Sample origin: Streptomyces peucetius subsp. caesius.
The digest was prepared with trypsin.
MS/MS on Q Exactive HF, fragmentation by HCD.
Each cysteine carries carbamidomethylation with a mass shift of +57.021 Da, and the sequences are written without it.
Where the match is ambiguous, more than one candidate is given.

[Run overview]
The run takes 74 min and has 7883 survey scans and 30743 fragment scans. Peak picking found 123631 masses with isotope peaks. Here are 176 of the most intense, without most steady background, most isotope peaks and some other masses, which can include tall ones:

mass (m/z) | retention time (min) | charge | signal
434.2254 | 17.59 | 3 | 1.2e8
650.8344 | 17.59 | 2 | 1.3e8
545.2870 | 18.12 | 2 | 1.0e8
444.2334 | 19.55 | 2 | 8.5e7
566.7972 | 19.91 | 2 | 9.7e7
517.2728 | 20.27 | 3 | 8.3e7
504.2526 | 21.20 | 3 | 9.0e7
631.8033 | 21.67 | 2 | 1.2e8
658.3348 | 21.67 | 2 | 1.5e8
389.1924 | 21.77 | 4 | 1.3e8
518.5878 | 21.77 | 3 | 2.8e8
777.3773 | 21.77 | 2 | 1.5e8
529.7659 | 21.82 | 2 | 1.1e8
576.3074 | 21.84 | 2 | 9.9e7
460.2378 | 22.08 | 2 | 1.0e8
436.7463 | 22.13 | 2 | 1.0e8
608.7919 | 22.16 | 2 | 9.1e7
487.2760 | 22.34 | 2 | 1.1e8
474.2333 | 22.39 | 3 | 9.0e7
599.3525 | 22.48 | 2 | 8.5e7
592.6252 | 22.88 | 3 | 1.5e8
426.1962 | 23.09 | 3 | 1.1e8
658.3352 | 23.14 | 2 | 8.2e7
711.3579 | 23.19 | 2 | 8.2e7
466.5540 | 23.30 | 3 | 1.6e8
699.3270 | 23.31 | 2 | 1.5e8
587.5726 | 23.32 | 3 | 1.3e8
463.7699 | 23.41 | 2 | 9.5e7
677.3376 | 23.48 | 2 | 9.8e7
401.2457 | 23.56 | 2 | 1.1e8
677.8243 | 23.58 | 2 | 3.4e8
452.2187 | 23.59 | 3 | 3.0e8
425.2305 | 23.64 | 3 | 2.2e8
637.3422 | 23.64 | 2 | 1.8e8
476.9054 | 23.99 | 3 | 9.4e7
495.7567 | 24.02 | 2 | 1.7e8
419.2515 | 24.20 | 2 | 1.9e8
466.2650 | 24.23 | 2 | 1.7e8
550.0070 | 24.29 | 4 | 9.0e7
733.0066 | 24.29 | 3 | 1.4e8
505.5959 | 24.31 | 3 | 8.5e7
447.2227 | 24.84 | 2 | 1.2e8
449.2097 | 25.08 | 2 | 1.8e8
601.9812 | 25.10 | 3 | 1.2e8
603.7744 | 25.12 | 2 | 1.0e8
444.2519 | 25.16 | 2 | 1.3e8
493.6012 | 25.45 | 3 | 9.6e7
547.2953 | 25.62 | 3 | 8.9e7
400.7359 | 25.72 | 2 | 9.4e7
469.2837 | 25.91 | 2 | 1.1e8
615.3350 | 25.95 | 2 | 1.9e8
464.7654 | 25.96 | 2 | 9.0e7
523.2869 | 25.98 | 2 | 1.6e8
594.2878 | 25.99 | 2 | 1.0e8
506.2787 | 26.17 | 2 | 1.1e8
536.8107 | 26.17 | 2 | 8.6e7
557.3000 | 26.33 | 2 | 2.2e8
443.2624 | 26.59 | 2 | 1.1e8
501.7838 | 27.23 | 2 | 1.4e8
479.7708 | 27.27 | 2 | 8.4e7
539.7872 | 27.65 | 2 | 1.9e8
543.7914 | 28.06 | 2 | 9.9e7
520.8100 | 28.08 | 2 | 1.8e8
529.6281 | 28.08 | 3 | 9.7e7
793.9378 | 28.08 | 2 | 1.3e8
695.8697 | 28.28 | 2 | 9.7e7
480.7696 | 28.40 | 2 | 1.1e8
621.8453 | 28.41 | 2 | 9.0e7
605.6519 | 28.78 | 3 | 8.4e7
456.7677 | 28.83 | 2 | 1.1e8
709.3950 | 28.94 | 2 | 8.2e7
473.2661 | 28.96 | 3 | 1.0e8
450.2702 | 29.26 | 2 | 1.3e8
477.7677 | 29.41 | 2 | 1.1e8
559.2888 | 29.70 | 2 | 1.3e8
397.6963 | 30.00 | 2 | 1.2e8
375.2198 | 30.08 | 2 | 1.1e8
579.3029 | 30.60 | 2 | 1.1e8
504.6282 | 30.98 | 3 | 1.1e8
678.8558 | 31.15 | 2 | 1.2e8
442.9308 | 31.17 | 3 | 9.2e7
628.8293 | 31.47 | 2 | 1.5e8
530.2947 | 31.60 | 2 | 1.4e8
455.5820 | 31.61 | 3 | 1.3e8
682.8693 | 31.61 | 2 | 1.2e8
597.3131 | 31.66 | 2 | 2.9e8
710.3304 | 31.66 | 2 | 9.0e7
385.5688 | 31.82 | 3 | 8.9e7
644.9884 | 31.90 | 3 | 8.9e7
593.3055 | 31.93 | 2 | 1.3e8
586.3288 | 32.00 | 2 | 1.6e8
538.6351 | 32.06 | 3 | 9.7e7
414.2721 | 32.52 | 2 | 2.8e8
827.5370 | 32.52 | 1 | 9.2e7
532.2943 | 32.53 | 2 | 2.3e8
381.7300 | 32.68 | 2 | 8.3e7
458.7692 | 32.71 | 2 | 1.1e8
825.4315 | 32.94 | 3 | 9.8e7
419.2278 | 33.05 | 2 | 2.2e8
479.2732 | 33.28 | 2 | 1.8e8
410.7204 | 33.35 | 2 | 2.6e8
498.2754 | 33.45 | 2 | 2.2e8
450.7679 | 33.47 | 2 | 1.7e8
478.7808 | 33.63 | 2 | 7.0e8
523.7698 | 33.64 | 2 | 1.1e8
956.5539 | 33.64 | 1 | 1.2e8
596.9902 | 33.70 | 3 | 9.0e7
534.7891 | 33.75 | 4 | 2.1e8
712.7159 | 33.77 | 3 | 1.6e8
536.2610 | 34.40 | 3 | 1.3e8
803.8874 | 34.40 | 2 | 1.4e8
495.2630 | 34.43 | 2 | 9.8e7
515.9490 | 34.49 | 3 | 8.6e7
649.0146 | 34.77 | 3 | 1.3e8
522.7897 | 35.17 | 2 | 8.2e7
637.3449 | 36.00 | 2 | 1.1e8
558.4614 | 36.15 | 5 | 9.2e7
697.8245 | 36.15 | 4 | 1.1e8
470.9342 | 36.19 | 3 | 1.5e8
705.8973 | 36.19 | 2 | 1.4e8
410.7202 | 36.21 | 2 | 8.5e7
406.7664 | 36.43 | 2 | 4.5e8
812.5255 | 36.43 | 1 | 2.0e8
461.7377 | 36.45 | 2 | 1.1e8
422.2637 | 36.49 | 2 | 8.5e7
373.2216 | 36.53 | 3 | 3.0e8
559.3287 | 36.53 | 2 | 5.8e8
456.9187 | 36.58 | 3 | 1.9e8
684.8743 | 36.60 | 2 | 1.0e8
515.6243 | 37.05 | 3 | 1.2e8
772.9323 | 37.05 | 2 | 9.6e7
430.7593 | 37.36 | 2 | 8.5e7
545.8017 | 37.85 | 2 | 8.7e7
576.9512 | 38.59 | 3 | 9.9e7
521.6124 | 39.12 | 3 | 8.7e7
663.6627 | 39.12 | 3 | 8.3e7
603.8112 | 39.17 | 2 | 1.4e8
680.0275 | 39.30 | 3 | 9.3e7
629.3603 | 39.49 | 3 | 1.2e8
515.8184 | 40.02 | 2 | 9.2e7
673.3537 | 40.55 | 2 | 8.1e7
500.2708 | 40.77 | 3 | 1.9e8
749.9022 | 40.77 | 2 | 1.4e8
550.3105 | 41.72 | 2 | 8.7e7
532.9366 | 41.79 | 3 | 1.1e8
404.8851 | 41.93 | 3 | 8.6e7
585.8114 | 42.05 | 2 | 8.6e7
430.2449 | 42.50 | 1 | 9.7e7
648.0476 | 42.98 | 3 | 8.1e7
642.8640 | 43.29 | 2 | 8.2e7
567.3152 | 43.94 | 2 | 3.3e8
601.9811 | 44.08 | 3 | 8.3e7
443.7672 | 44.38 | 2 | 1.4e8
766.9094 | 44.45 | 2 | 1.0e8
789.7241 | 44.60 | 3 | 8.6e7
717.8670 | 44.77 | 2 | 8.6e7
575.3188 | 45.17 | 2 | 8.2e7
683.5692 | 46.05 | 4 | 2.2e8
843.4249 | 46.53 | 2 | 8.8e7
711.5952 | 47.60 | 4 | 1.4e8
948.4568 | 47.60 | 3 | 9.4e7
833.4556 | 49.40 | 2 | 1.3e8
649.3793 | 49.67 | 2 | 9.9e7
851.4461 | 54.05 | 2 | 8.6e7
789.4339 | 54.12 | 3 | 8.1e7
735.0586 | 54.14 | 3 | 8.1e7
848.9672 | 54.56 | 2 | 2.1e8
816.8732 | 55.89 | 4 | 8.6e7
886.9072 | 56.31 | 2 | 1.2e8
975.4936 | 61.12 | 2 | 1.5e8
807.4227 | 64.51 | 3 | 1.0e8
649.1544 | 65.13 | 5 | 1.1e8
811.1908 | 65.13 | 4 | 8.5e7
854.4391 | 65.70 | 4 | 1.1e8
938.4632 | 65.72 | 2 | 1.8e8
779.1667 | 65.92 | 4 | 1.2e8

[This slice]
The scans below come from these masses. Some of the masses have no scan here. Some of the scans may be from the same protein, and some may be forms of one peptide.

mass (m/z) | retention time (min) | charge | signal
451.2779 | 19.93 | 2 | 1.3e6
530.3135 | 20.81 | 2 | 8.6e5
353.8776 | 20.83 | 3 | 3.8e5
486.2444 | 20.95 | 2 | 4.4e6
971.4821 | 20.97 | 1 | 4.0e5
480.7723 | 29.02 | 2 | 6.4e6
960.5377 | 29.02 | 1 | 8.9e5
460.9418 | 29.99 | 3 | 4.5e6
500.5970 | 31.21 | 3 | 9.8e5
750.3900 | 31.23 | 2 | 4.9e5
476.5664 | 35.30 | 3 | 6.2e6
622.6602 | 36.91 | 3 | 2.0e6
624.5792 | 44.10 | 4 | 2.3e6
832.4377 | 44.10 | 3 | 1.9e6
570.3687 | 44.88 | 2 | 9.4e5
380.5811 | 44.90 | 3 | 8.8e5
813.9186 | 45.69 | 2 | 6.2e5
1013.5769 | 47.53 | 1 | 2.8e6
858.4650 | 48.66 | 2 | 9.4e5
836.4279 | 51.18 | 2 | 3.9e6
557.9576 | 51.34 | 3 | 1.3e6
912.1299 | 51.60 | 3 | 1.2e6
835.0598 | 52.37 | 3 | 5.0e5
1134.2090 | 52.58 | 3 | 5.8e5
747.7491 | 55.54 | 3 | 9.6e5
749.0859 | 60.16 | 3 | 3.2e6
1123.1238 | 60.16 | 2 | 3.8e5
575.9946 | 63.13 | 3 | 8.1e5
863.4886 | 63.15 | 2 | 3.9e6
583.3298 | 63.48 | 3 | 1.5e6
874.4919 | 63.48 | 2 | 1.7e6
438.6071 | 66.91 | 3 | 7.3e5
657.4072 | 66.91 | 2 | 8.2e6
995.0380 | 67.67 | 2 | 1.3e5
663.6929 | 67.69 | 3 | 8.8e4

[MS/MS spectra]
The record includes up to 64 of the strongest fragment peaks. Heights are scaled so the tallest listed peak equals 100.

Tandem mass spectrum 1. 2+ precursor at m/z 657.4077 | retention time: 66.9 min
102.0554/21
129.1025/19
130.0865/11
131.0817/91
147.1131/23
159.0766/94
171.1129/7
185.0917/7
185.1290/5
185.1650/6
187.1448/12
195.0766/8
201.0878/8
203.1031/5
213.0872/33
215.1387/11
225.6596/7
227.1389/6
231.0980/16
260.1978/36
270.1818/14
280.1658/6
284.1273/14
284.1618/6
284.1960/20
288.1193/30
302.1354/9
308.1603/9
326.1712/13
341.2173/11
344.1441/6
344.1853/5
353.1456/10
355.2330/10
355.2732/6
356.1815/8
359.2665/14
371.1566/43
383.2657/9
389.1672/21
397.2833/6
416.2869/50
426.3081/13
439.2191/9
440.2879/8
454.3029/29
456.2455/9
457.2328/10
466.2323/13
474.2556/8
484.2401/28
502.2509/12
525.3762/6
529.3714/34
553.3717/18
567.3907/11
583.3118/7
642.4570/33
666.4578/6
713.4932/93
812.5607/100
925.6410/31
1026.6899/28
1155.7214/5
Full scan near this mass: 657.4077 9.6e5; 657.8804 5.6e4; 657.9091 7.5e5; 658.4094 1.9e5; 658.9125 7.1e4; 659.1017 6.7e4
Assigned peaks: 102.0554: imm E, 129.1025: y1-H2O, 130.0865: y1-NH3, 131.0817: a2, 147.1131: y1, 159.0766: b2, 171.1129: int. VA, 185.1290: int. AL, 187.1448: int. TL-CO, 201.0878: int. AE, 203.1031: int. ET-CO, 213.0872: int. ET-H2O, 215.1387: int. TL, 231.0980: int. ET, 260.1978: y2, 270.1818: int. LGV, 284.1960: int. LVA, 288.1193: b3, 302.1354: int. AET, 355.2330: int. ALLG, 359.2665: y3, 371.1566: b4-H2O, 383.2657: int. LLGV, 389.1672: b4, 397.2833: int. LVAL, 416.2869: y4, 474.2556: a5, 484.2401: b5-H2O, 502.2509: b5, 529.3714: y5, 583.3118: b6-H2O, 642.4570: y6, 713.4932: y7, 812.5607: y8, 925.6410: y9, 1026.6899: y10
ID: SAETLVALLGVLK
Conf.: secure

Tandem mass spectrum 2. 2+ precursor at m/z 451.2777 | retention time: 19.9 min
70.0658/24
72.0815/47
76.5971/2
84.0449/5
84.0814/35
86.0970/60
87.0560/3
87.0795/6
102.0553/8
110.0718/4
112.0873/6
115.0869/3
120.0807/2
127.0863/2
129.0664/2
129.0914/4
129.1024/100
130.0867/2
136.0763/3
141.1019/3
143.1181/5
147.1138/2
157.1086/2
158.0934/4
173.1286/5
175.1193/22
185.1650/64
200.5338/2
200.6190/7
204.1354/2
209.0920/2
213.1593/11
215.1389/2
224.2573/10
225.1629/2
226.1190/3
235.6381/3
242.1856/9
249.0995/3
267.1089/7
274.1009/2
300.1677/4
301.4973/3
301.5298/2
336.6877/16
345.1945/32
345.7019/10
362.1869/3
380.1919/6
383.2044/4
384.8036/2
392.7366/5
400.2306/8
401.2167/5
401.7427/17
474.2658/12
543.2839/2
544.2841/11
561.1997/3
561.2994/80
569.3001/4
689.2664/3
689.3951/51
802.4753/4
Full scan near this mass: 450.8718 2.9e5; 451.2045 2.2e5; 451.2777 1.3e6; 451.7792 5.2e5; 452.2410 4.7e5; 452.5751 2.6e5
Assigned peaks: 72.0815: imm V, 84.0449: imm E-H2O, 84.0814: imm K-NH3, 86.0970: imm L/I, 102.0553: imm E, 112.0873: imm R-NH3, 157.1086: y1-H2O, 158.0934: y1-NH3, 175.1193: y1, 185.1650: a2, 213.1593: b2, 242.1856: int. LK, 274.1009: int. SEG, 336.6877: y6-NH3^2, 392.7366: y7-H2O^2, 401.7427: y7^2, 474.2658: y4, 543.2839: y5-H2O, 561.2994: y5, 689.3951: y6, 802.4753: y7
ID: VLKSEGLR
Conf.: probable
From: Carbamoyl phosphate synthase large chain (carB, A0ABY6I2E7)

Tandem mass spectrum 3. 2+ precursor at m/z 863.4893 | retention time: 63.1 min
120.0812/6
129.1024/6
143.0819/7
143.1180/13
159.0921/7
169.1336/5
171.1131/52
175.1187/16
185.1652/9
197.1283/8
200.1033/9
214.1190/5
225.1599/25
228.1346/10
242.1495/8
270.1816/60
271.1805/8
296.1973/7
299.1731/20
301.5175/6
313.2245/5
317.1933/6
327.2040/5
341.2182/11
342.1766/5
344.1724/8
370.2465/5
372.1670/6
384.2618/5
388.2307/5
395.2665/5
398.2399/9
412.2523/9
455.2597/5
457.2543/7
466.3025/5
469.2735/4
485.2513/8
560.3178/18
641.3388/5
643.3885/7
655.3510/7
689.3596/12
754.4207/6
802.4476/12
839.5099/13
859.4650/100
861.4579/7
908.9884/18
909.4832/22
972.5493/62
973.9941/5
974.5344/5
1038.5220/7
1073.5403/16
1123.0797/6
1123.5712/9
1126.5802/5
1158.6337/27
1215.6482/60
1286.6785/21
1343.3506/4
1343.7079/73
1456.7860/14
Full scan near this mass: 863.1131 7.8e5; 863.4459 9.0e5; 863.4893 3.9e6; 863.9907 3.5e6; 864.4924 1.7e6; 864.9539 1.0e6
Assigned peaks: 143.0819: int. AA, 143.1180: a2, 159.0921: imm W, 171.1131: b2, 175.1187: y1, 214.1190: int. AAA, 242.1495: int. IGA, 270.1816: b3, 299.1731: int. IGAG, 317.1933: y3, 341.2182: int. AVIG, 372.1670: int. GAGW, 388.2307: y4, 560.3178: y6, 689.3596: y7, 754.4207: b8, 802.4476: y8, 859.4650: y9, 972.5493: y10, 1158.6337: y11, 1215.6482: y12, 1286.6785: y13, 1343.7079: y14, 1456.7860: y15
ID: VAVIGAGWIGLETAAAAR
Conf.: secure

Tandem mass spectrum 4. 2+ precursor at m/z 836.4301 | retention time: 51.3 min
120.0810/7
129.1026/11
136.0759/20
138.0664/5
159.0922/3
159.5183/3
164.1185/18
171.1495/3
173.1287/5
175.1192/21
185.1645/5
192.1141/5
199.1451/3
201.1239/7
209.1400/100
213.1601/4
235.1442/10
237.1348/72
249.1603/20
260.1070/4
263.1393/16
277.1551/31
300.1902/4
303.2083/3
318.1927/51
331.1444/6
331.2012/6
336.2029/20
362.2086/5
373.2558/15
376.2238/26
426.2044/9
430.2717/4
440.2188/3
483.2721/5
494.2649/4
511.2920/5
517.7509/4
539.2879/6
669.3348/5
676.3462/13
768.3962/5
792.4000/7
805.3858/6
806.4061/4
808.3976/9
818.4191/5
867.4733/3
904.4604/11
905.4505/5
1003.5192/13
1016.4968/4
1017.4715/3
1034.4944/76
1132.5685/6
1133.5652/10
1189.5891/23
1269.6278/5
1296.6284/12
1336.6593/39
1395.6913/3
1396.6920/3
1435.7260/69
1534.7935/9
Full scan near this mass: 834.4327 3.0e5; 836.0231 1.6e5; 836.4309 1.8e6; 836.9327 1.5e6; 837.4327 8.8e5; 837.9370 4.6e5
Assigned peaks: 120.0810: imm F, 171.1495: int. VV-CO, 175.1192: y1, 199.1451: int. VV, 209.1400: a2, 237.1348: b2, 318.1927: b3-H2O, 336.2029: b3, 373.2558: y3, 483.2721: b4, 669.3348: b6, 676.3462: y6, 805.3858: y7, 867.4733: b8, 904.4604: y8, 1003.5192: y9, 1132.5685: y10, 1189.5891: y11, 1336.6593: y12, 1435.7260: y13, 1534.7935: y14
ID: HVVFGEVVEGMDVVR
Conf.: secure

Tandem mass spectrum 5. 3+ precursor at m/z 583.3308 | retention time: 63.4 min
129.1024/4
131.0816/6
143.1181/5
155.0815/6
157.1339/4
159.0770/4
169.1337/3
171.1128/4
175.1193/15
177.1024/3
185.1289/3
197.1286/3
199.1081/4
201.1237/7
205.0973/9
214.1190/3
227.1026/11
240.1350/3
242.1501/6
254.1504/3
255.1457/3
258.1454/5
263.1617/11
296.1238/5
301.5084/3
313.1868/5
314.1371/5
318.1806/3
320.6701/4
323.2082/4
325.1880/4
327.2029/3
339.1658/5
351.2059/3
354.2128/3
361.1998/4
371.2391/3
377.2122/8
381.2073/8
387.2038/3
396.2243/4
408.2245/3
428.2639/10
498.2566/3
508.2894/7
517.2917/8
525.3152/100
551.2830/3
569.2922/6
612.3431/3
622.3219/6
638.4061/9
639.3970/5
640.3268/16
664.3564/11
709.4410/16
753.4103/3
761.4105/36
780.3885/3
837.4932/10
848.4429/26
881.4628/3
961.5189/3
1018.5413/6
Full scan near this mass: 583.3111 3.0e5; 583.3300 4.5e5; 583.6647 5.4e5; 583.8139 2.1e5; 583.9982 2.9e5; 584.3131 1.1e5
Assigned peaks: 131.0816: a2, 159.0770: b2, 175.1193: y1, 214.1190: int. AAA, 254.1504: int. GPV, 263.1617: y5^2, 296.1238: int. PES-H2O, 313.1868: int. ALQ, 314.1371: int. PES, 327.2029: int. IAAA, 351.2059: int. PGPV, 354.2128: y3-NH3, 371.2391: y3, 428.2639: y4, 498.2566: int. PESIA, 508.2894: y5-NH3, 525.3152: y5, 569.2922: int. PESIAA, 638.4061: y6, 709.4410: y7, 780.3885: b9-H2O, 837.4932: y8
ID: GTPESIAAALQALPGPVR
Conf.: probable
Likely also present: FGISPFGVWR [z=2] - 205.0973: b2, 318.1806: b3, 361.1998: y2, 517.2917: y4, 664.3564: y5, 761.4105: y6, 848.4429: y7

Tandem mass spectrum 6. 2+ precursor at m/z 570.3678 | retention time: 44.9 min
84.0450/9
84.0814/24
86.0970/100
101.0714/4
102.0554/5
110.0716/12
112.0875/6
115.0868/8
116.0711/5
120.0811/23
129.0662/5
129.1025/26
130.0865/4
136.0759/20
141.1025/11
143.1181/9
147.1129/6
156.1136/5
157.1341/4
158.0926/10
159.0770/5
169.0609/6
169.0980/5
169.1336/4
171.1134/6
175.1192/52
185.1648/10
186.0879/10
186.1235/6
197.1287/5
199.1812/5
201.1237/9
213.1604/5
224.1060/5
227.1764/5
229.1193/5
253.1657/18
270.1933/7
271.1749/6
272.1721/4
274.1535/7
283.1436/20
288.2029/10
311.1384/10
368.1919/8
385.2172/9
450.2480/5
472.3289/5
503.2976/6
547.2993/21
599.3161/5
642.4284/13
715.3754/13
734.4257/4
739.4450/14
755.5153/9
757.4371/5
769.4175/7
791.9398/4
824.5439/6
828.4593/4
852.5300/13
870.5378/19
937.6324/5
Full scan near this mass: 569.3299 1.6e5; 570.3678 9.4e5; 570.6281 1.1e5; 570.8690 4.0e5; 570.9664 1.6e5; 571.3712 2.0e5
Assigned peaks: 86.0970: imm L/I, 112.0875: imm R-NH3, 143.1181: int. IG-CO, 158.0926: y1-NH3, 171.1134: int. IG, 175.1192: y1, 199.1812: int. II-CO, 201.1237: int. DI-CO, 227.1764: int. II, 229.1193: int. DI, 253.1657: b2-NH3, 270.1933: b2, 271.1749: y2-NH3, 288.2029: y2, 368.1919: b3-NH3, 385.2172: b3, 472.3289: y4, 642.4284: y6, 739.4450: b7, 755.5153: y7, 852.5300: b8, 870.5378: y8
ID: LRDIGIAIIR
Conf.: secure
From: Carbamoyl phosphate synthase large chain (carB, A0ABY6I2E7)

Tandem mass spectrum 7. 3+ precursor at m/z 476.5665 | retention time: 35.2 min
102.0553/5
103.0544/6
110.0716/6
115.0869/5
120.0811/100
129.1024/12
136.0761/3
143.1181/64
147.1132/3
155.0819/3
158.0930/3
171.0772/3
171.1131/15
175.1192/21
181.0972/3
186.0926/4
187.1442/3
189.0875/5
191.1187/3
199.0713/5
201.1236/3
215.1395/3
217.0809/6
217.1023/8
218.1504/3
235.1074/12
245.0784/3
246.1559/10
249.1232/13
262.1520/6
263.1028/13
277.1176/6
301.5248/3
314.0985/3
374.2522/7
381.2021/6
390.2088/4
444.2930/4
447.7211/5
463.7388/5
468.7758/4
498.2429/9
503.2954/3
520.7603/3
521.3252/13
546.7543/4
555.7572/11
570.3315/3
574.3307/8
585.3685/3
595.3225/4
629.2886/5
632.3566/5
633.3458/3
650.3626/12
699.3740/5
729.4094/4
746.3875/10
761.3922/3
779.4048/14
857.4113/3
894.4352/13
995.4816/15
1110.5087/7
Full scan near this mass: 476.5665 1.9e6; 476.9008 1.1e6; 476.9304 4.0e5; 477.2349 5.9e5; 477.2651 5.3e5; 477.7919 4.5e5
Assigned peaks: no assignments
ID: none found

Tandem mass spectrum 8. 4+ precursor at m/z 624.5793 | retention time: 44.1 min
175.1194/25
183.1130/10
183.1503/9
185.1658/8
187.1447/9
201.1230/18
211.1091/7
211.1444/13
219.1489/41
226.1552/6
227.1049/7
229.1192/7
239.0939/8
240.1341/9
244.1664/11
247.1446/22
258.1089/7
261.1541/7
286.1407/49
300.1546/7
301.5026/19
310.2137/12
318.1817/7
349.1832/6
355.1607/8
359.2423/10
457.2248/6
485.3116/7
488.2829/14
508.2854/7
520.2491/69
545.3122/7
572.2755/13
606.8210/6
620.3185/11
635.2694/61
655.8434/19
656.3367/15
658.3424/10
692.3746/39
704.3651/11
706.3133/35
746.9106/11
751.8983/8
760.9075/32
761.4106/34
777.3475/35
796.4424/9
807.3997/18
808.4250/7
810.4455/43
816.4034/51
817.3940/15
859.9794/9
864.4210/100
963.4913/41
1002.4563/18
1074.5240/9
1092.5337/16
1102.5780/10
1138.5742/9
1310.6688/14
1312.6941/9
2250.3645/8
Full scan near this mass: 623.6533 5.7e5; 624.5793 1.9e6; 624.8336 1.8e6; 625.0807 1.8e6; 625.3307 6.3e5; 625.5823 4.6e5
Assigned peaks: 175.1194: y1, 258.1089: int. AAD, 300.1546: b3, 310.2137: int. PLV, 349.1832: y3, 520.2491: y5, 620.3185: b11^2, 635.2694: y6, 655.8434: b12^2, 658.3424: b6, 704.3651: b13^2, 706.3133: y7, 751.8983: b14-H2O^2, 760.9075: b14^2, 761.4106: b14^2+i, 777.3475: y8, 810.4455: b15^2, 859.9794: b16^2, 1102.5780: b10, 1310.6688: b12
ID: LGEEKTPVTFHAPLVVAADGNSSR
Conf.: secure
Likely also present: GVEVGDGFELAR [z=2] - 286.1407: b3, 359.2423: y3, 488.2829: y4, 692.3746: y6, 807.3997: y7, 864.4210: y8, 963.4913: y9, 1092.5337: y10

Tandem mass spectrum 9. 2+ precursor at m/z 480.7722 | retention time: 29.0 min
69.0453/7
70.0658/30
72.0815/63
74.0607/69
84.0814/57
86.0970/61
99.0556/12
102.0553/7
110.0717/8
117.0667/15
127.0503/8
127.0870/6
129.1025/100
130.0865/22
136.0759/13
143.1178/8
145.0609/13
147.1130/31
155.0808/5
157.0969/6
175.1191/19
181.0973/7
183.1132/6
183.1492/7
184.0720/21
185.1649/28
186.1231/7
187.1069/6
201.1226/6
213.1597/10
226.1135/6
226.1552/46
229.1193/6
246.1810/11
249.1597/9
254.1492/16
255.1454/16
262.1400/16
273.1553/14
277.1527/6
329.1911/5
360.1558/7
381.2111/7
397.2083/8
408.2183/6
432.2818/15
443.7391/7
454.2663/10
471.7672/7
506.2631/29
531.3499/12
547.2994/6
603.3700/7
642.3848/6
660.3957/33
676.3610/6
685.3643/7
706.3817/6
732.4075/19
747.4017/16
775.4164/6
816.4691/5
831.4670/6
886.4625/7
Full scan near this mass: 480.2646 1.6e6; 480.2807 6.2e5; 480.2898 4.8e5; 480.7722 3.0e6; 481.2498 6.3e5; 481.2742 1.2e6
Assigned peaks: 72.0815: imm V, 84.0814: imm K-NH3, 102.0553: imm E, 117.0667: a2, 127.0503: b2-H2O, 129.1025: y1-H2O, 130.0865: y1-NH3, 145.0609: b2, 147.1130: y1, 184.0720: b3-H2O, 246.1810: y2, 432.2818: y4, 471.7672: parent-H2O^2, 531.3499: y5, 642.3848: y6-H2O, 660.3957: y6
ID: GSGVEVSVVK
Conf.: secure

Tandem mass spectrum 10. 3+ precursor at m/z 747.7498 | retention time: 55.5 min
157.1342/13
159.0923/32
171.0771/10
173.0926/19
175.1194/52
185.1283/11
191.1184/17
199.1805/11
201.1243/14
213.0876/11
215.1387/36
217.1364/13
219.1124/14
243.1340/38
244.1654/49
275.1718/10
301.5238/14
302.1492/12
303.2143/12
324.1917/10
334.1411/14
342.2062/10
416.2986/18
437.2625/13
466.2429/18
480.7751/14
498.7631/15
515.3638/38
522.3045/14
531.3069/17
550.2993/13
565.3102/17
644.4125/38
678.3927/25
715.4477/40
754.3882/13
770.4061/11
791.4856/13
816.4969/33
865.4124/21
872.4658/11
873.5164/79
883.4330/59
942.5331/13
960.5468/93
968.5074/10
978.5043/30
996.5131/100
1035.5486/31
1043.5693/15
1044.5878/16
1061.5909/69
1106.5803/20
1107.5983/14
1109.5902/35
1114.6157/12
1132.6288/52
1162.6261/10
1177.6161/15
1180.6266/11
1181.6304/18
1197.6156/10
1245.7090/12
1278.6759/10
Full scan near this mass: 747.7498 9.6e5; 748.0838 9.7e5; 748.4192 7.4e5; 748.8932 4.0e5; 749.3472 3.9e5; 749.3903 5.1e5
Assigned peaks: 157.1342: int. LA-CO, 173.0926: int. AT, 175.1194: y1, 185.1283: int. LA, 215.1387: a2, 243.1340: b2, 303.2143: y2, 324.1917: b3-H2O, 334.1411: int. GFE, 342.2062: b3, 416.2986: y3, 437.2625: y8^2, 480.7751: y9^2, 498.7631: b9^2, 515.3638: y4, 522.3045: y10-H2O^2, 531.3069: y10^2, 550.2993: b5, 644.4125: y5, 715.4477: y6, 754.3882: b7, 816.4969: y7, 865.4124: b8-H2O, 873.5164: y8, 883.4330: b8, 942.5331: y9-H2O, 960.5468: y9, 978.5043: b9-H2O, 996.5131: b9, 1043.5693: y10-H2O, 1044.5878: y10-NH3, 1061.5909: y10, 1109.5902: b10, 1114.6157: y11-H2O, 1132.6288: y11, 1162.6261: b11-H2O, 1180.6266: b11, 1245.7090: y12
ID: ELVAHGFELLATSGTAEVLKR
Conf.: secure
From: Carbamoyl phosphate synthase large chain (carB, A0ABY6I2E7)

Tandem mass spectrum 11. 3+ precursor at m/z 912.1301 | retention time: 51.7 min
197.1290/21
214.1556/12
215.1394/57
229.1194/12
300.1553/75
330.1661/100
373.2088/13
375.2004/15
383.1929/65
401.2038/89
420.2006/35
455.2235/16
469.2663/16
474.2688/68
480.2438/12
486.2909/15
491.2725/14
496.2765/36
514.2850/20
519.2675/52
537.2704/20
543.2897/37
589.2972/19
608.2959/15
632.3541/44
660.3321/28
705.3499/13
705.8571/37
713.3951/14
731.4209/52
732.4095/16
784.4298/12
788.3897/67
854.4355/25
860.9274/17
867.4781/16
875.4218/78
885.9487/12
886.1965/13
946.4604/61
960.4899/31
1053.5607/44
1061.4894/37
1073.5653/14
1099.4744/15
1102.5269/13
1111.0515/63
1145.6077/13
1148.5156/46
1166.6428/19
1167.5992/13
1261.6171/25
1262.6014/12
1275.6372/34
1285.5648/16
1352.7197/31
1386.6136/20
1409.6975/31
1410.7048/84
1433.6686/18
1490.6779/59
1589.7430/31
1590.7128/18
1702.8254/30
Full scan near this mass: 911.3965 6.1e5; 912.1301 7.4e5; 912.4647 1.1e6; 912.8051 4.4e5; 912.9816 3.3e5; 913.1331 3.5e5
Assigned peaks: 197.1290: b2-H2O, 215.1394: b2, 229.1194: int. LD, 300.1553: int. LDA, 330.1661: b3, 373.2088: a4, 375.2004: y3, 383.1929: b4-H2O, 401.2038: b4, 420.2006: int. PGAGH, 474.2688: y4, 486.2909: a5, 496.2765: b5-H2O, 514.2850: b5, 519.2675: int. PGAGHV, 589.2972: y5, 660.3321: y6, 788.3897: y8, 875.4218: y9, 885.9487: b19-H2O^2, 946.4604: y10, 1061.4894: y11, 1102.5269: y24-NH3^2, 1111.0515: y24^2, 1148.5156: y12, 1167.5992: y25^2, 1261.6171: y13, 1433.6686: y15, 1490.6779: y16, 1589.7430: y17, 1702.8254: y18
ID: TLDALPGAGHVLVGGDLSDASGAADVAER
Conf.: secure

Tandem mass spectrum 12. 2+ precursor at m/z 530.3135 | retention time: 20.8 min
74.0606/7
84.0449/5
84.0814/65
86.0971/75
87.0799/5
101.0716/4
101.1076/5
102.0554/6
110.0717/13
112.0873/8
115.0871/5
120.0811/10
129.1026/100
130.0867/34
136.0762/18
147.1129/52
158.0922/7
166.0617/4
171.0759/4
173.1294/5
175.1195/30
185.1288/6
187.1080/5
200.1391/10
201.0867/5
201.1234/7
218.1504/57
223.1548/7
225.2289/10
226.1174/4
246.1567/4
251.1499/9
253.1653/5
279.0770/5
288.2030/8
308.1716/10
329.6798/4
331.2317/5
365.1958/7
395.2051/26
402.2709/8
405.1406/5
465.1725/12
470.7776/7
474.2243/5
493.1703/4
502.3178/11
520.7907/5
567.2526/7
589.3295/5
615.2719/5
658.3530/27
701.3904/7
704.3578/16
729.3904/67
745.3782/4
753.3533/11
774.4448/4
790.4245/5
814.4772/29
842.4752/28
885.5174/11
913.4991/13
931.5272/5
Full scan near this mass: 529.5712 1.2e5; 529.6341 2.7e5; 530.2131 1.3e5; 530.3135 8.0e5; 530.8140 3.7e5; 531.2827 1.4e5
Assigned peaks: 74.0606: imm T, 84.0449: imm E-H2O, 84.0814: imm K-NH3, 86.0971: imm L/I, 101.1076: imm K, 102.0554: imm E, 112.0873: imm R-NH3, 129.1026: y1-H2O, 130.0867: y1-NH3, 147.1129: y1, 185.1288: int. AI, 200.1391: y2-H2O, 201.0867: int. EA, 201.1234: y2-NH3, 218.1504: y2, 253.1653: b2-NH3, 308.1716: y6-NH3^2, 329.6798: b6^2, 331.2317: y3, 365.1958: b7^2, 402.2709: y4, 658.3530: b6, 701.3904: y7-H2O, 729.3904: b7, 790.4245: y8, 814.4772: a8, 842.4752: b8
ID: LRASTEAIAK
Conf.: secure
From: Carbamoyl phosphate synthase large chain (carB, A0ABY6I2E7)

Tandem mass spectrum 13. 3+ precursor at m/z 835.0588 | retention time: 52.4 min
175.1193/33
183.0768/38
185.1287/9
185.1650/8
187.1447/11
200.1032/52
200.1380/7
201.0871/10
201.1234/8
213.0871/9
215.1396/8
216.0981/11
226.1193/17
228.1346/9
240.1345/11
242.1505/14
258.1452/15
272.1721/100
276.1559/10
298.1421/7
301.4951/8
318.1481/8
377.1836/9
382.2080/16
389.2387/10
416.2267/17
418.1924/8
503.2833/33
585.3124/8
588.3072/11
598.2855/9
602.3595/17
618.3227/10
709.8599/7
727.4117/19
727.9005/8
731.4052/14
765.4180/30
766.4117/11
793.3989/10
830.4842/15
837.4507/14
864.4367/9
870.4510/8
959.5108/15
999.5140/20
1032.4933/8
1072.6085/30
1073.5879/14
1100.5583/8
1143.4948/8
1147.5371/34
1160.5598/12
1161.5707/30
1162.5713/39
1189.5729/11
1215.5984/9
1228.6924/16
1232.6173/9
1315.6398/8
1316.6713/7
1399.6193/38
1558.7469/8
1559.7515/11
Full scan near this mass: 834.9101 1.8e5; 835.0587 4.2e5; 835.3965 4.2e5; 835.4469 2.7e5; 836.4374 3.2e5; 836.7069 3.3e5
Assigned peaks: 183.0768: b2-NH3, 200.1032: b2, 258.1452: y2-H2O, 276.1559: y2, 377.1836: int. YVN, 389.2387: y3, 503.2833: y4, 602.3595: y5, 765.4180: y6, 999.5140: y8, 1100.5583: y9, 1315.6398: y11, 1558.7469: y13, 1559.7515: y13+i
ID: AQEGDWEKGWTNTYAYVNLEK at M+1
Conf.: probable
Could also be: AQEGDWEKGWTN(deam)TYAYVNLEK - outside chance
A deamidated peptide is hard to tell from a heavier isotope of the unmodified one.

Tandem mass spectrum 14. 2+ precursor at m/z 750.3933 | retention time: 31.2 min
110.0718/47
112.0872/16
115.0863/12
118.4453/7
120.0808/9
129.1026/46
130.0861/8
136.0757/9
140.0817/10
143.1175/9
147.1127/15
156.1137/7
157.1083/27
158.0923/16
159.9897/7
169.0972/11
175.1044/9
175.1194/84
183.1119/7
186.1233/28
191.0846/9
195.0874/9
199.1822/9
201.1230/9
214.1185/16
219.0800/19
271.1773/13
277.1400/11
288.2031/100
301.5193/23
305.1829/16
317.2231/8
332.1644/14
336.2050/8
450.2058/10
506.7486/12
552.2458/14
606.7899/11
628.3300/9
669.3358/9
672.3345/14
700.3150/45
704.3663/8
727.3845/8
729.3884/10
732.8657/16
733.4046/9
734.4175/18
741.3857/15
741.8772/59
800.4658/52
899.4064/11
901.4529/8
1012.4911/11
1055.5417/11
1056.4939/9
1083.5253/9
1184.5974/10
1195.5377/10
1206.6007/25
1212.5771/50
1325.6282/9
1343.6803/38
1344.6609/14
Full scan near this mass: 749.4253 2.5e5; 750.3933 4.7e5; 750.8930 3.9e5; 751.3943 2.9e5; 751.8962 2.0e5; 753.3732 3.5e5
Assigned peaks: 110.0718: imm H, 112.0872: imm R-NH3, 120.0808: imm F, 157.1083: y1-H2O, 158.0923: y1-NH3, 175.1194: y1, 195.0874: int. HG, 271.1773: y2-NH3, 277.1400: b2-NH3, 288.2031: y2, 450.2058: b8^2, 506.7486: b9^2, 606.7899: b11^2, 672.3345: y12^2, 700.3150: b6, 741.3857: parent-H2O^2, 741.8772: parent-NH3^2, 800.4658: y7, 899.4064: b8, 1012.4911: b9, 1083.5253: b10, 1195.5377: b11-NH3, 1206.6007: y11, 1212.5771: b11, 1343.6803: y12
ID: RHGFSDAQIAEIR
Conf.: secure
From: Carbamoyl phosphate synthase large chain (carB, A0ABY6I2E7)

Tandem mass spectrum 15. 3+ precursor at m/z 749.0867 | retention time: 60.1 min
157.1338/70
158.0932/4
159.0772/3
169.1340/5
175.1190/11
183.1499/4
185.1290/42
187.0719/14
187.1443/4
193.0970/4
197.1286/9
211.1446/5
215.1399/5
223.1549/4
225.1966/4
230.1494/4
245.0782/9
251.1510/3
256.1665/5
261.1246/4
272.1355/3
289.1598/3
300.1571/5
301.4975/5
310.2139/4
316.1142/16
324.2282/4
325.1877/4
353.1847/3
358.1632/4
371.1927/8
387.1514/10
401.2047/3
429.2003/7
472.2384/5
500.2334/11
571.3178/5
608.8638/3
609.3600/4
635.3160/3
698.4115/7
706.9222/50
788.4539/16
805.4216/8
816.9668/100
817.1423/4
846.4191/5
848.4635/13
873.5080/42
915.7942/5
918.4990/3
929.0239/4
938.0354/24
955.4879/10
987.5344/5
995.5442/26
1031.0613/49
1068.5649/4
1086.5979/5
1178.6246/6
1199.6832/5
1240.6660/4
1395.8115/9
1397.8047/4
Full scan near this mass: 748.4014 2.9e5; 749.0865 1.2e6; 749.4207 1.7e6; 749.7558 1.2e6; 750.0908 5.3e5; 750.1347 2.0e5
Assigned peaks: 157.1338: a2, 158.0932: y1-NH3, 159.0772: int. AD-CO, 169.1340: int. PV-CO, 175.1190: y1, 185.1290: b2, 187.0719: int. AD, 197.1286: int. PV, 245.0782: int. DE, 256.1665: b3, 261.1246: int. YP, 272.1355: y3-NH3, 289.1598: y3, 300.1571: int. IAD, 310.2139: int. PVL, 316.1142: int. ADE, 353.1847: b4-H2O, 358.1632: int. DEI, 371.1927: b4, 429.2003: int. IADE, 472.2384: a5, 500.2334: b5, 608.8638: y11^2, 609.3600: y11^2+i, 698.4115: y13-NH3^2, 706.9222: y13^2, 788.4539: y14^2, 816.9668: y15^2, 848.4635: y8, 873.5080: y16^2, 929.0239: y17-H2O^2, 938.0354: y17^2, 987.5344: y9-NH3, 995.5442: y18^2, 1031.0613: y19^2, 1086.5979: y10-NH3, 1199.6832: y11-NH3, 1395.8115: y13-NH3
ID: AIADEIGYPVLVRPSYVLGGR
Conf.: secure
From: Carbamoyl phosphate synthase large chain (carB, A0ABY6I2E7)

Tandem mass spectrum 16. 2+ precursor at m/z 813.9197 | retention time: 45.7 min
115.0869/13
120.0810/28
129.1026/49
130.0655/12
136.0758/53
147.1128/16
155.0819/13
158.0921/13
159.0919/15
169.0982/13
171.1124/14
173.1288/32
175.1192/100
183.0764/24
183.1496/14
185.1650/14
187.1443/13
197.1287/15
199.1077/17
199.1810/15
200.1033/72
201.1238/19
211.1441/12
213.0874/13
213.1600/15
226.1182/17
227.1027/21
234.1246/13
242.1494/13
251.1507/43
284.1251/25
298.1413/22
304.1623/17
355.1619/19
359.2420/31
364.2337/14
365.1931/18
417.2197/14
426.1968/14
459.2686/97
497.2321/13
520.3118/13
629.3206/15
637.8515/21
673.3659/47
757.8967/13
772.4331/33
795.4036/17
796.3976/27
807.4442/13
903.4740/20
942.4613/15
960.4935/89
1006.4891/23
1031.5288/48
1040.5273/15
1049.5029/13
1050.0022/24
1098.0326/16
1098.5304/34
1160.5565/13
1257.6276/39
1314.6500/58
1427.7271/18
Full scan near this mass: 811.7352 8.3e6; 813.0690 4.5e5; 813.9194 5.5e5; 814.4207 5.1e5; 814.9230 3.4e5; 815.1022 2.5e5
Assigned peaks: 158.0921: y1-NH3, 175.1192: y1, 183.0764: b2-NH3, 200.1033: b2, 284.1251: int. GPE, 298.1413: int. PEA, 355.1619: int. GPEA, 359.2420: y3, 629.3206: y13^2, 673.3659: y7, 772.4331: y8, 903.4740: y9, 960.4935: y10, 1031.5288: y11, 1257.6276: y13, 1314.6500: y14, 1427.7271: y15
ID: AQLGPEAGMVGAADLAR
Conf.: secure
From: Glucokinase (OGH68_30695, A0ABY6IGU4)

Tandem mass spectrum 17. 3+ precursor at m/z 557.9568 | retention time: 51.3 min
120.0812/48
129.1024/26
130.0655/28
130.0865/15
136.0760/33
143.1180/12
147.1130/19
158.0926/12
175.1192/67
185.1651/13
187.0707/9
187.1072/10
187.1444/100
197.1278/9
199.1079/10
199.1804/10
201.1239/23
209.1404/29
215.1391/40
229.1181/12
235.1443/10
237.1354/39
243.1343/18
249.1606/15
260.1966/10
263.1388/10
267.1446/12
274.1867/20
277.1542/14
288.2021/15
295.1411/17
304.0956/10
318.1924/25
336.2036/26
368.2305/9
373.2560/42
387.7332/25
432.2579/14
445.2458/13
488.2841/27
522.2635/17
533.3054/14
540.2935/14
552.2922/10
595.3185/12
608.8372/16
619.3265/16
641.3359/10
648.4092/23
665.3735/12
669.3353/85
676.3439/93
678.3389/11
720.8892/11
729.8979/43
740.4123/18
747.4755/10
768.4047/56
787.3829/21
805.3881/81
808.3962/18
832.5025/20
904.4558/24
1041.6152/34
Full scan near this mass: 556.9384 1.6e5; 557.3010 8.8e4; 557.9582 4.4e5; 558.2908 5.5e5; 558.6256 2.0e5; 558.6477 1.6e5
Same neutral mass as scan 4, in a different charge state and at about the same time. Shared peaks include that scan's b2, b3, b6, y1, y3, y6, y7 and y8.
Assigned peaks: 120.0812: imm F, 158.0926: y1-NH3, 175.1192: y1, 187.0707: int. GE, 201.1239: int. EV-CO, 209.1404: a2, 229.1181: int. EV, 237.1354: b2, 274.1867: y2, 304.0956: int. GMD, 318.1924: b3-H2O, 336.2036: b3, 373.2560: y3, 488.2841: y4, 540.2935: b5, 619.3265: y5, 669.3353: b6, 676.3439: y6, 740.4123: a7, 768.4047: b7, 787.3829: y7-H2O, 805.3881: y7, 904.4558: y8
ID: HVVFGEVVEGMDVVR
Conf.: secure

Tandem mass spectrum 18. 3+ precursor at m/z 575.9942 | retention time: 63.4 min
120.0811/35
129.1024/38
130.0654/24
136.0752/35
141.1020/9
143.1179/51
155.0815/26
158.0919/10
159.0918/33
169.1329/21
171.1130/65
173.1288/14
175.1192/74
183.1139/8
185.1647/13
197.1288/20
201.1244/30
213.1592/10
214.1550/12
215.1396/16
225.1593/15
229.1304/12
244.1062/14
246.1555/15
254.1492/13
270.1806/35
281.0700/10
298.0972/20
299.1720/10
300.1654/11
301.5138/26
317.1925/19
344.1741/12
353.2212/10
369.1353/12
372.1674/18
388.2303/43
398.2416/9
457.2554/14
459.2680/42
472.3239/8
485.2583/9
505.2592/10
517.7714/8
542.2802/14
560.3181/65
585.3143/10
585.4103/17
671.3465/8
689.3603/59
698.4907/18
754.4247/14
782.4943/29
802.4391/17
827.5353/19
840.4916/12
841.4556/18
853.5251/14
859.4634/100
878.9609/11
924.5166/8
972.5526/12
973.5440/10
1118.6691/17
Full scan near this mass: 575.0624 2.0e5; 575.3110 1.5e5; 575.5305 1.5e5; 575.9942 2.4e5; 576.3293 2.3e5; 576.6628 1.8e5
Same neutral mass as scan 3, in a different charge state and at about the same time. The peaks in common include that scan's y1, y3, y4, y6, y7, y8, y9 and y10.
Assigned peaks: 143.1179: a2, 158.0919: y1-NH3, 159.0918: imm W, 171.1130: b2, 175.1192: y1, 185.1647: int. VI-CO, 213.1592: int. VI, 229.1304: y2-NH3, 244.1062: int. GW, 246.1555: y2, 270.1806: b3, 299.1720: int. IGAG, 300.1654: y3-NH3, 317.1925: y3, 372.1674: int. GAGW, 388.2303: y4, 459.2680: y5, 560.3181: y6, 671.3465: y7-H2O, 689.3603: y7, 754.4247: b8, 802.4391: y8, 841.4556: y9-H2O, 859.4634: y9, 924.5166: b10, 972.5526: y10
ID: VAVIGAGWIGLETAAAAR
Conf.: secure

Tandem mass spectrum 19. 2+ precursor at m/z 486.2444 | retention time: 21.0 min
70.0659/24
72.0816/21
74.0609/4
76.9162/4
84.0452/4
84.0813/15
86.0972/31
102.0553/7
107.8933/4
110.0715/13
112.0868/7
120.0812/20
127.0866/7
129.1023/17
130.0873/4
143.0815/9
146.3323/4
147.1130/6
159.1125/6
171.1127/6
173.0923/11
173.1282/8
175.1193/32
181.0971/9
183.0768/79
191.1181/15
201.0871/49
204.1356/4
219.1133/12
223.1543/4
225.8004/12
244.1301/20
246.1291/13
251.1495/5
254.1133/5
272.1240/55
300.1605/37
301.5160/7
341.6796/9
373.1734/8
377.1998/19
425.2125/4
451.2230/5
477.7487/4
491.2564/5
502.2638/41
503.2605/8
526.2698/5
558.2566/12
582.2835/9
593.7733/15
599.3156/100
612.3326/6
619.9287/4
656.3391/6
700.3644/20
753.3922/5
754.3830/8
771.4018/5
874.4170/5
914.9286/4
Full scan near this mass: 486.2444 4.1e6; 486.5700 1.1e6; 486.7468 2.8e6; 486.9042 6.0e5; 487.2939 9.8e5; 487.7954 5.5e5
Assigned peaks: 70.0659: imm P, 74.0609: imm T, 84.0452: imm E-H2O, 102.0553: a1, 112.0868: imm R-NH3, 143.0815: int. AA, 173.0923: a2, 175.1193: y1, 183.0768: b2-H2O, 201.0871: b2, 244.1301: a3, 254.1133: b3-H2O, 272.1240: b3, 300.1605: y5^2, 341.6796: y6-H2O^2, 373.1734: b4, 377.1998: y7-H2O^2, 502.2638: y4, 582.2835: y5-NH3, 599.3156: y5, 700.3644: y6, 753.3922: y7-H2O, 771.4018: y7
ID: (ac)-SAATPPTER
Conf.: secure

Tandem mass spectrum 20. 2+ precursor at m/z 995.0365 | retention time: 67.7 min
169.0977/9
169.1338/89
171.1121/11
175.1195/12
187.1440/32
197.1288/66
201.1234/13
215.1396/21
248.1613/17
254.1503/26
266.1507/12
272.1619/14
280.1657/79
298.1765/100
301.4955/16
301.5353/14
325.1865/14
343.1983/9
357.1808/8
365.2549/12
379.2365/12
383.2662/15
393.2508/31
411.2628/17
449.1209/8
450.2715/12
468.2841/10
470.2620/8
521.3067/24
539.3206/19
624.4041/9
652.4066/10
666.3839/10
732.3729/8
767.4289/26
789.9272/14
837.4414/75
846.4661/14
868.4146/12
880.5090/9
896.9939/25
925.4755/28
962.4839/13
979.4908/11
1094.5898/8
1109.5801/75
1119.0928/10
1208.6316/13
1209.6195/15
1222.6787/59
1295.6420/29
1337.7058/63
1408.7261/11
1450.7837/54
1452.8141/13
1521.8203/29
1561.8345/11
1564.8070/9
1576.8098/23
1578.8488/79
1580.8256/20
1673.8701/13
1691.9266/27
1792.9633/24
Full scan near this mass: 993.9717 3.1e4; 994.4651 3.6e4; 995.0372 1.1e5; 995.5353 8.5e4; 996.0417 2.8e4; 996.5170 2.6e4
Assigned peaks: 175.1195: y1, 187.1440: a2, 197.1288: b2-H2O, 215.1396: b2, 254.1503: int. ALS-H2O, 266.1507: int. PPA, 272.1619: int. ALS, 298.1765: b3-H2O, 379.2365: int. PPAL, 468.2841: int. PALSV, 837.4414: y15^2, 880.5090: b9, 962.4839: y8, 1208.6316: y10, 1295.6420: y11, 1408.7261: y12, 1576.8098: y14, 1673.8701: y15
ID: TITPPALSVFETLESEVR
Conf.: probable
From: Diaminobutyrate--2-oxoglutarate transaminase (ectB, A0ABY6I648)

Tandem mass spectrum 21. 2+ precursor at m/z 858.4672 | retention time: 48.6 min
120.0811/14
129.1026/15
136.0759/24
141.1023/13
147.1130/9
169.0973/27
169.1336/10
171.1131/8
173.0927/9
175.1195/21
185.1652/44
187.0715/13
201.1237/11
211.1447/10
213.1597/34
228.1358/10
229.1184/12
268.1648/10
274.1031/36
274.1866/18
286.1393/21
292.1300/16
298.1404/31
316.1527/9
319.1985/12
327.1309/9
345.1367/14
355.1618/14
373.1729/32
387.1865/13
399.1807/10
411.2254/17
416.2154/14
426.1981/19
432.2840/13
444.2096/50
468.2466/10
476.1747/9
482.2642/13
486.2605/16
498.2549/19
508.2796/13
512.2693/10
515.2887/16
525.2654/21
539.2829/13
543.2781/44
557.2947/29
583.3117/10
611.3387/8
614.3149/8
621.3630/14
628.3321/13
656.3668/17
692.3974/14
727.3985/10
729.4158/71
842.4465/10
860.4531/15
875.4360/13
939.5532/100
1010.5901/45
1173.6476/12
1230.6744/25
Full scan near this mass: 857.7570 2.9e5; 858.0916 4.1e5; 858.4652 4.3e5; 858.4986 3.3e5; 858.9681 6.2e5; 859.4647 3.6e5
Assigned peaks: 129.1026: y1-H2O, 136.0759: imm Y, 147.1130: y1, 185.1652: a2, 213.1597: b2, 274.1031: int. SDA, 292.1300: int. AGY, 298.1404: int. PAE, 316.1527: int. LSD, 319.1985: y3, 387.1865: int. LSDA, 411.2254: int. LPAE, 432.2840: y4, 468.2466: b5-H2O, 482.2642: int. PAEIA, 486.2605: b5, 508.2796: int. PLPAE, 525.2654: b6-H2O, 543.2781: b6, 583.3117: int. PAEIAT, 621.3630: int. PLPAEI, 729.4158: y7, 939.5532: y9, 1010.5901: y10, 1173.6476: y11, 1230.6744: y12
ID: VLSDAGYAPLPAEIATK
Conf.: secure

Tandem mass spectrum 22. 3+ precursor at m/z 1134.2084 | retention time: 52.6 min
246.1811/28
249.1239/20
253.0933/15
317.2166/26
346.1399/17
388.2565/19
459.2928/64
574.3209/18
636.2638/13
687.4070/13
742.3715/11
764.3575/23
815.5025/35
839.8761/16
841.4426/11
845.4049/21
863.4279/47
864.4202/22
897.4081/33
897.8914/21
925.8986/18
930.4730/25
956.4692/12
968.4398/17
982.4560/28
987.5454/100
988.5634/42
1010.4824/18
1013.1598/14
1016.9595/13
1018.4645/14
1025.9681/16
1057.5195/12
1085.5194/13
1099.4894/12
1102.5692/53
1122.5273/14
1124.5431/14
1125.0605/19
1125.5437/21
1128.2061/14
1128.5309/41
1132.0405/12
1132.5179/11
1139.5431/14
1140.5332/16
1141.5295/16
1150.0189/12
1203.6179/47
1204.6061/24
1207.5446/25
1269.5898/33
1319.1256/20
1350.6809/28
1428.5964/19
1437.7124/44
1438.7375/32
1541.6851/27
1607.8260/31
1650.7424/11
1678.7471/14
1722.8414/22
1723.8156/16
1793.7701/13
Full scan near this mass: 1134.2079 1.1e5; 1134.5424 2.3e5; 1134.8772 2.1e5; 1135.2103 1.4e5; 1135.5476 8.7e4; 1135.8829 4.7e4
Assigned peaks: 246.1811: y2, 249.1239: b2, 253.0933: int. HD, 317.2166: y3, 346.1399: b3-H2O, 388.2565: y4, 459.2928: y5, 574.3209: y6, 636.2638: b6, 687.4070: y7, 764.3575: b7, 815.5025: y8, 839.8761: b14^2, 845.4049: b8-H2O, 863.4279: b8, 897.4081: b15^2, 925.8986: b16^2, 930.4730: y18^2, 982.4560: b17^2, 987.5454: y10, 1010.4824: b9, 1013.1598: y28^3, 1016.9595: b18-H2O^2, 1025.9681: b18^2, 1099.4894: b19^2, 1102.5692: y11, 1122.5273: b10-NH3, 1128.2061: parent-H2O^3, 1128.5309: parent-NH3^3, 1139.5431: b10, 1141.5295: b20-NH3^2, 1150.0189: b20^2, 1203.6179: y12, 1207.5446: b21^2, 1269.5898: y23^2, 1319.1256: y24^2, 1350.6809: y13, 1428.5964: b12, 1437.7124: y14, 1541.6851: b13, 1607.8260: y16, 1678.7471: b14, 1722.8414: y17, 1793.7701: b15
ID: FTDTGNKVFECELHDGLSFTN(deam)GDKLDAAAVK
Conf.: secure

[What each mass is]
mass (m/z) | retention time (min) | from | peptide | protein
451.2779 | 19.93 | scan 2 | VLKSEGLR | carB
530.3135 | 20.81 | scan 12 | LRASTEAIAK | carB
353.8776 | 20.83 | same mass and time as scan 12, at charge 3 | LRASTEAIAK | carB
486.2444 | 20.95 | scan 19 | (ac)-SAATPPTER | -
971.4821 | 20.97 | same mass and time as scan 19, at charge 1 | (ac)-SAATPPTER | -
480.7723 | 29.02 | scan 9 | GSGVEVSVVK | -
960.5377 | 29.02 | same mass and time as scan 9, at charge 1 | GSGVEVSVVK | -
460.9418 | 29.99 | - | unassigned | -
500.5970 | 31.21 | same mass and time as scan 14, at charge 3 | RHGFSDAQIAEIR | carB
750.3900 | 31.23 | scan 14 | RHGFSDAQIAEIR | carB
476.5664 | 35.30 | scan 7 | unassigned | -
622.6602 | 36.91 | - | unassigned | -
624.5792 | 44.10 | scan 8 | LGEEKTPVTFHAPLVVAADGNSSR | -
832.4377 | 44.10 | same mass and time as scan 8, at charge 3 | LGEEKTPVTFHAPLVVAADGNSSR | -
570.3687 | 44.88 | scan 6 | LRDIGIAIIR | carB
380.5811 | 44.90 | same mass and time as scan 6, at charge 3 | LRDIGIAIIR | carB
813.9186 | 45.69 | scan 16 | AQLGPEAGMVGAADLAR | Glucokinase (A0ABY6IGU4)
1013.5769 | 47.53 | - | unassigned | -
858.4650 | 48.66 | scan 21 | VLSDAGYAPLPAEIATK | -
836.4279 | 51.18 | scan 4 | HVVFGEVVEGMDVVR | -
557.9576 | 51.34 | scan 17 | HVVFGEVVEGMDVVR | -
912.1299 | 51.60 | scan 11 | TLDALPGAGHVLVGGDLSDASGAADVAER | -
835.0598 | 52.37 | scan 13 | AQEGDWEKGWTNTYAYVNLEK at M+1 | -
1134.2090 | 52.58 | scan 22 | FTDTGNKVFECELHDGLSFTN(deam)GDKLDAAAVK | -
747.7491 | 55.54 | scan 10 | ELVAHGFELLATSGTAEVLKR | carB
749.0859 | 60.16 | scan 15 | AIADEIGYPVLVRPSYVLGGR | carB
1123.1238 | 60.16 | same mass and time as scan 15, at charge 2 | AIADEIGYPVLVRPSYVLGGR | carB
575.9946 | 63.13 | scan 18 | VAVIGAGWIGLETAAAAR | -
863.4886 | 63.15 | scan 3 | VAVIGAGWIGLETAAAAR | -
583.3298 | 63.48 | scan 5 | GTPESIAAALQALPGPVR | -
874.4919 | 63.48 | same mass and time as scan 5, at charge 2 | GTPESIAAALQALPGPVR | -
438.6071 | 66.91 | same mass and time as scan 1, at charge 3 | SAETLVALLGVLK | -
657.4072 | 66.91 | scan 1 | SAETLVALLGVLK | -
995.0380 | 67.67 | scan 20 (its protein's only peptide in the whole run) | TITPPALSVFETLESEVR | ectB (rests on one peptide)
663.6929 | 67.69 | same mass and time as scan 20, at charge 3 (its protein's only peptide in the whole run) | TITPPALSVFETLESEVR | ectB (rests on one peptide)

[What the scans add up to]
- Scans 2, 6, 10, 12, 14 and 15: 6 peptides of Carbamoyl phosphate synthase large chain (carB, A0ABY6I2E7). These scans cover residues 36-43, 270-279, 494-506, 706-726, 812-821 and 981-1001 of its 1102 residues.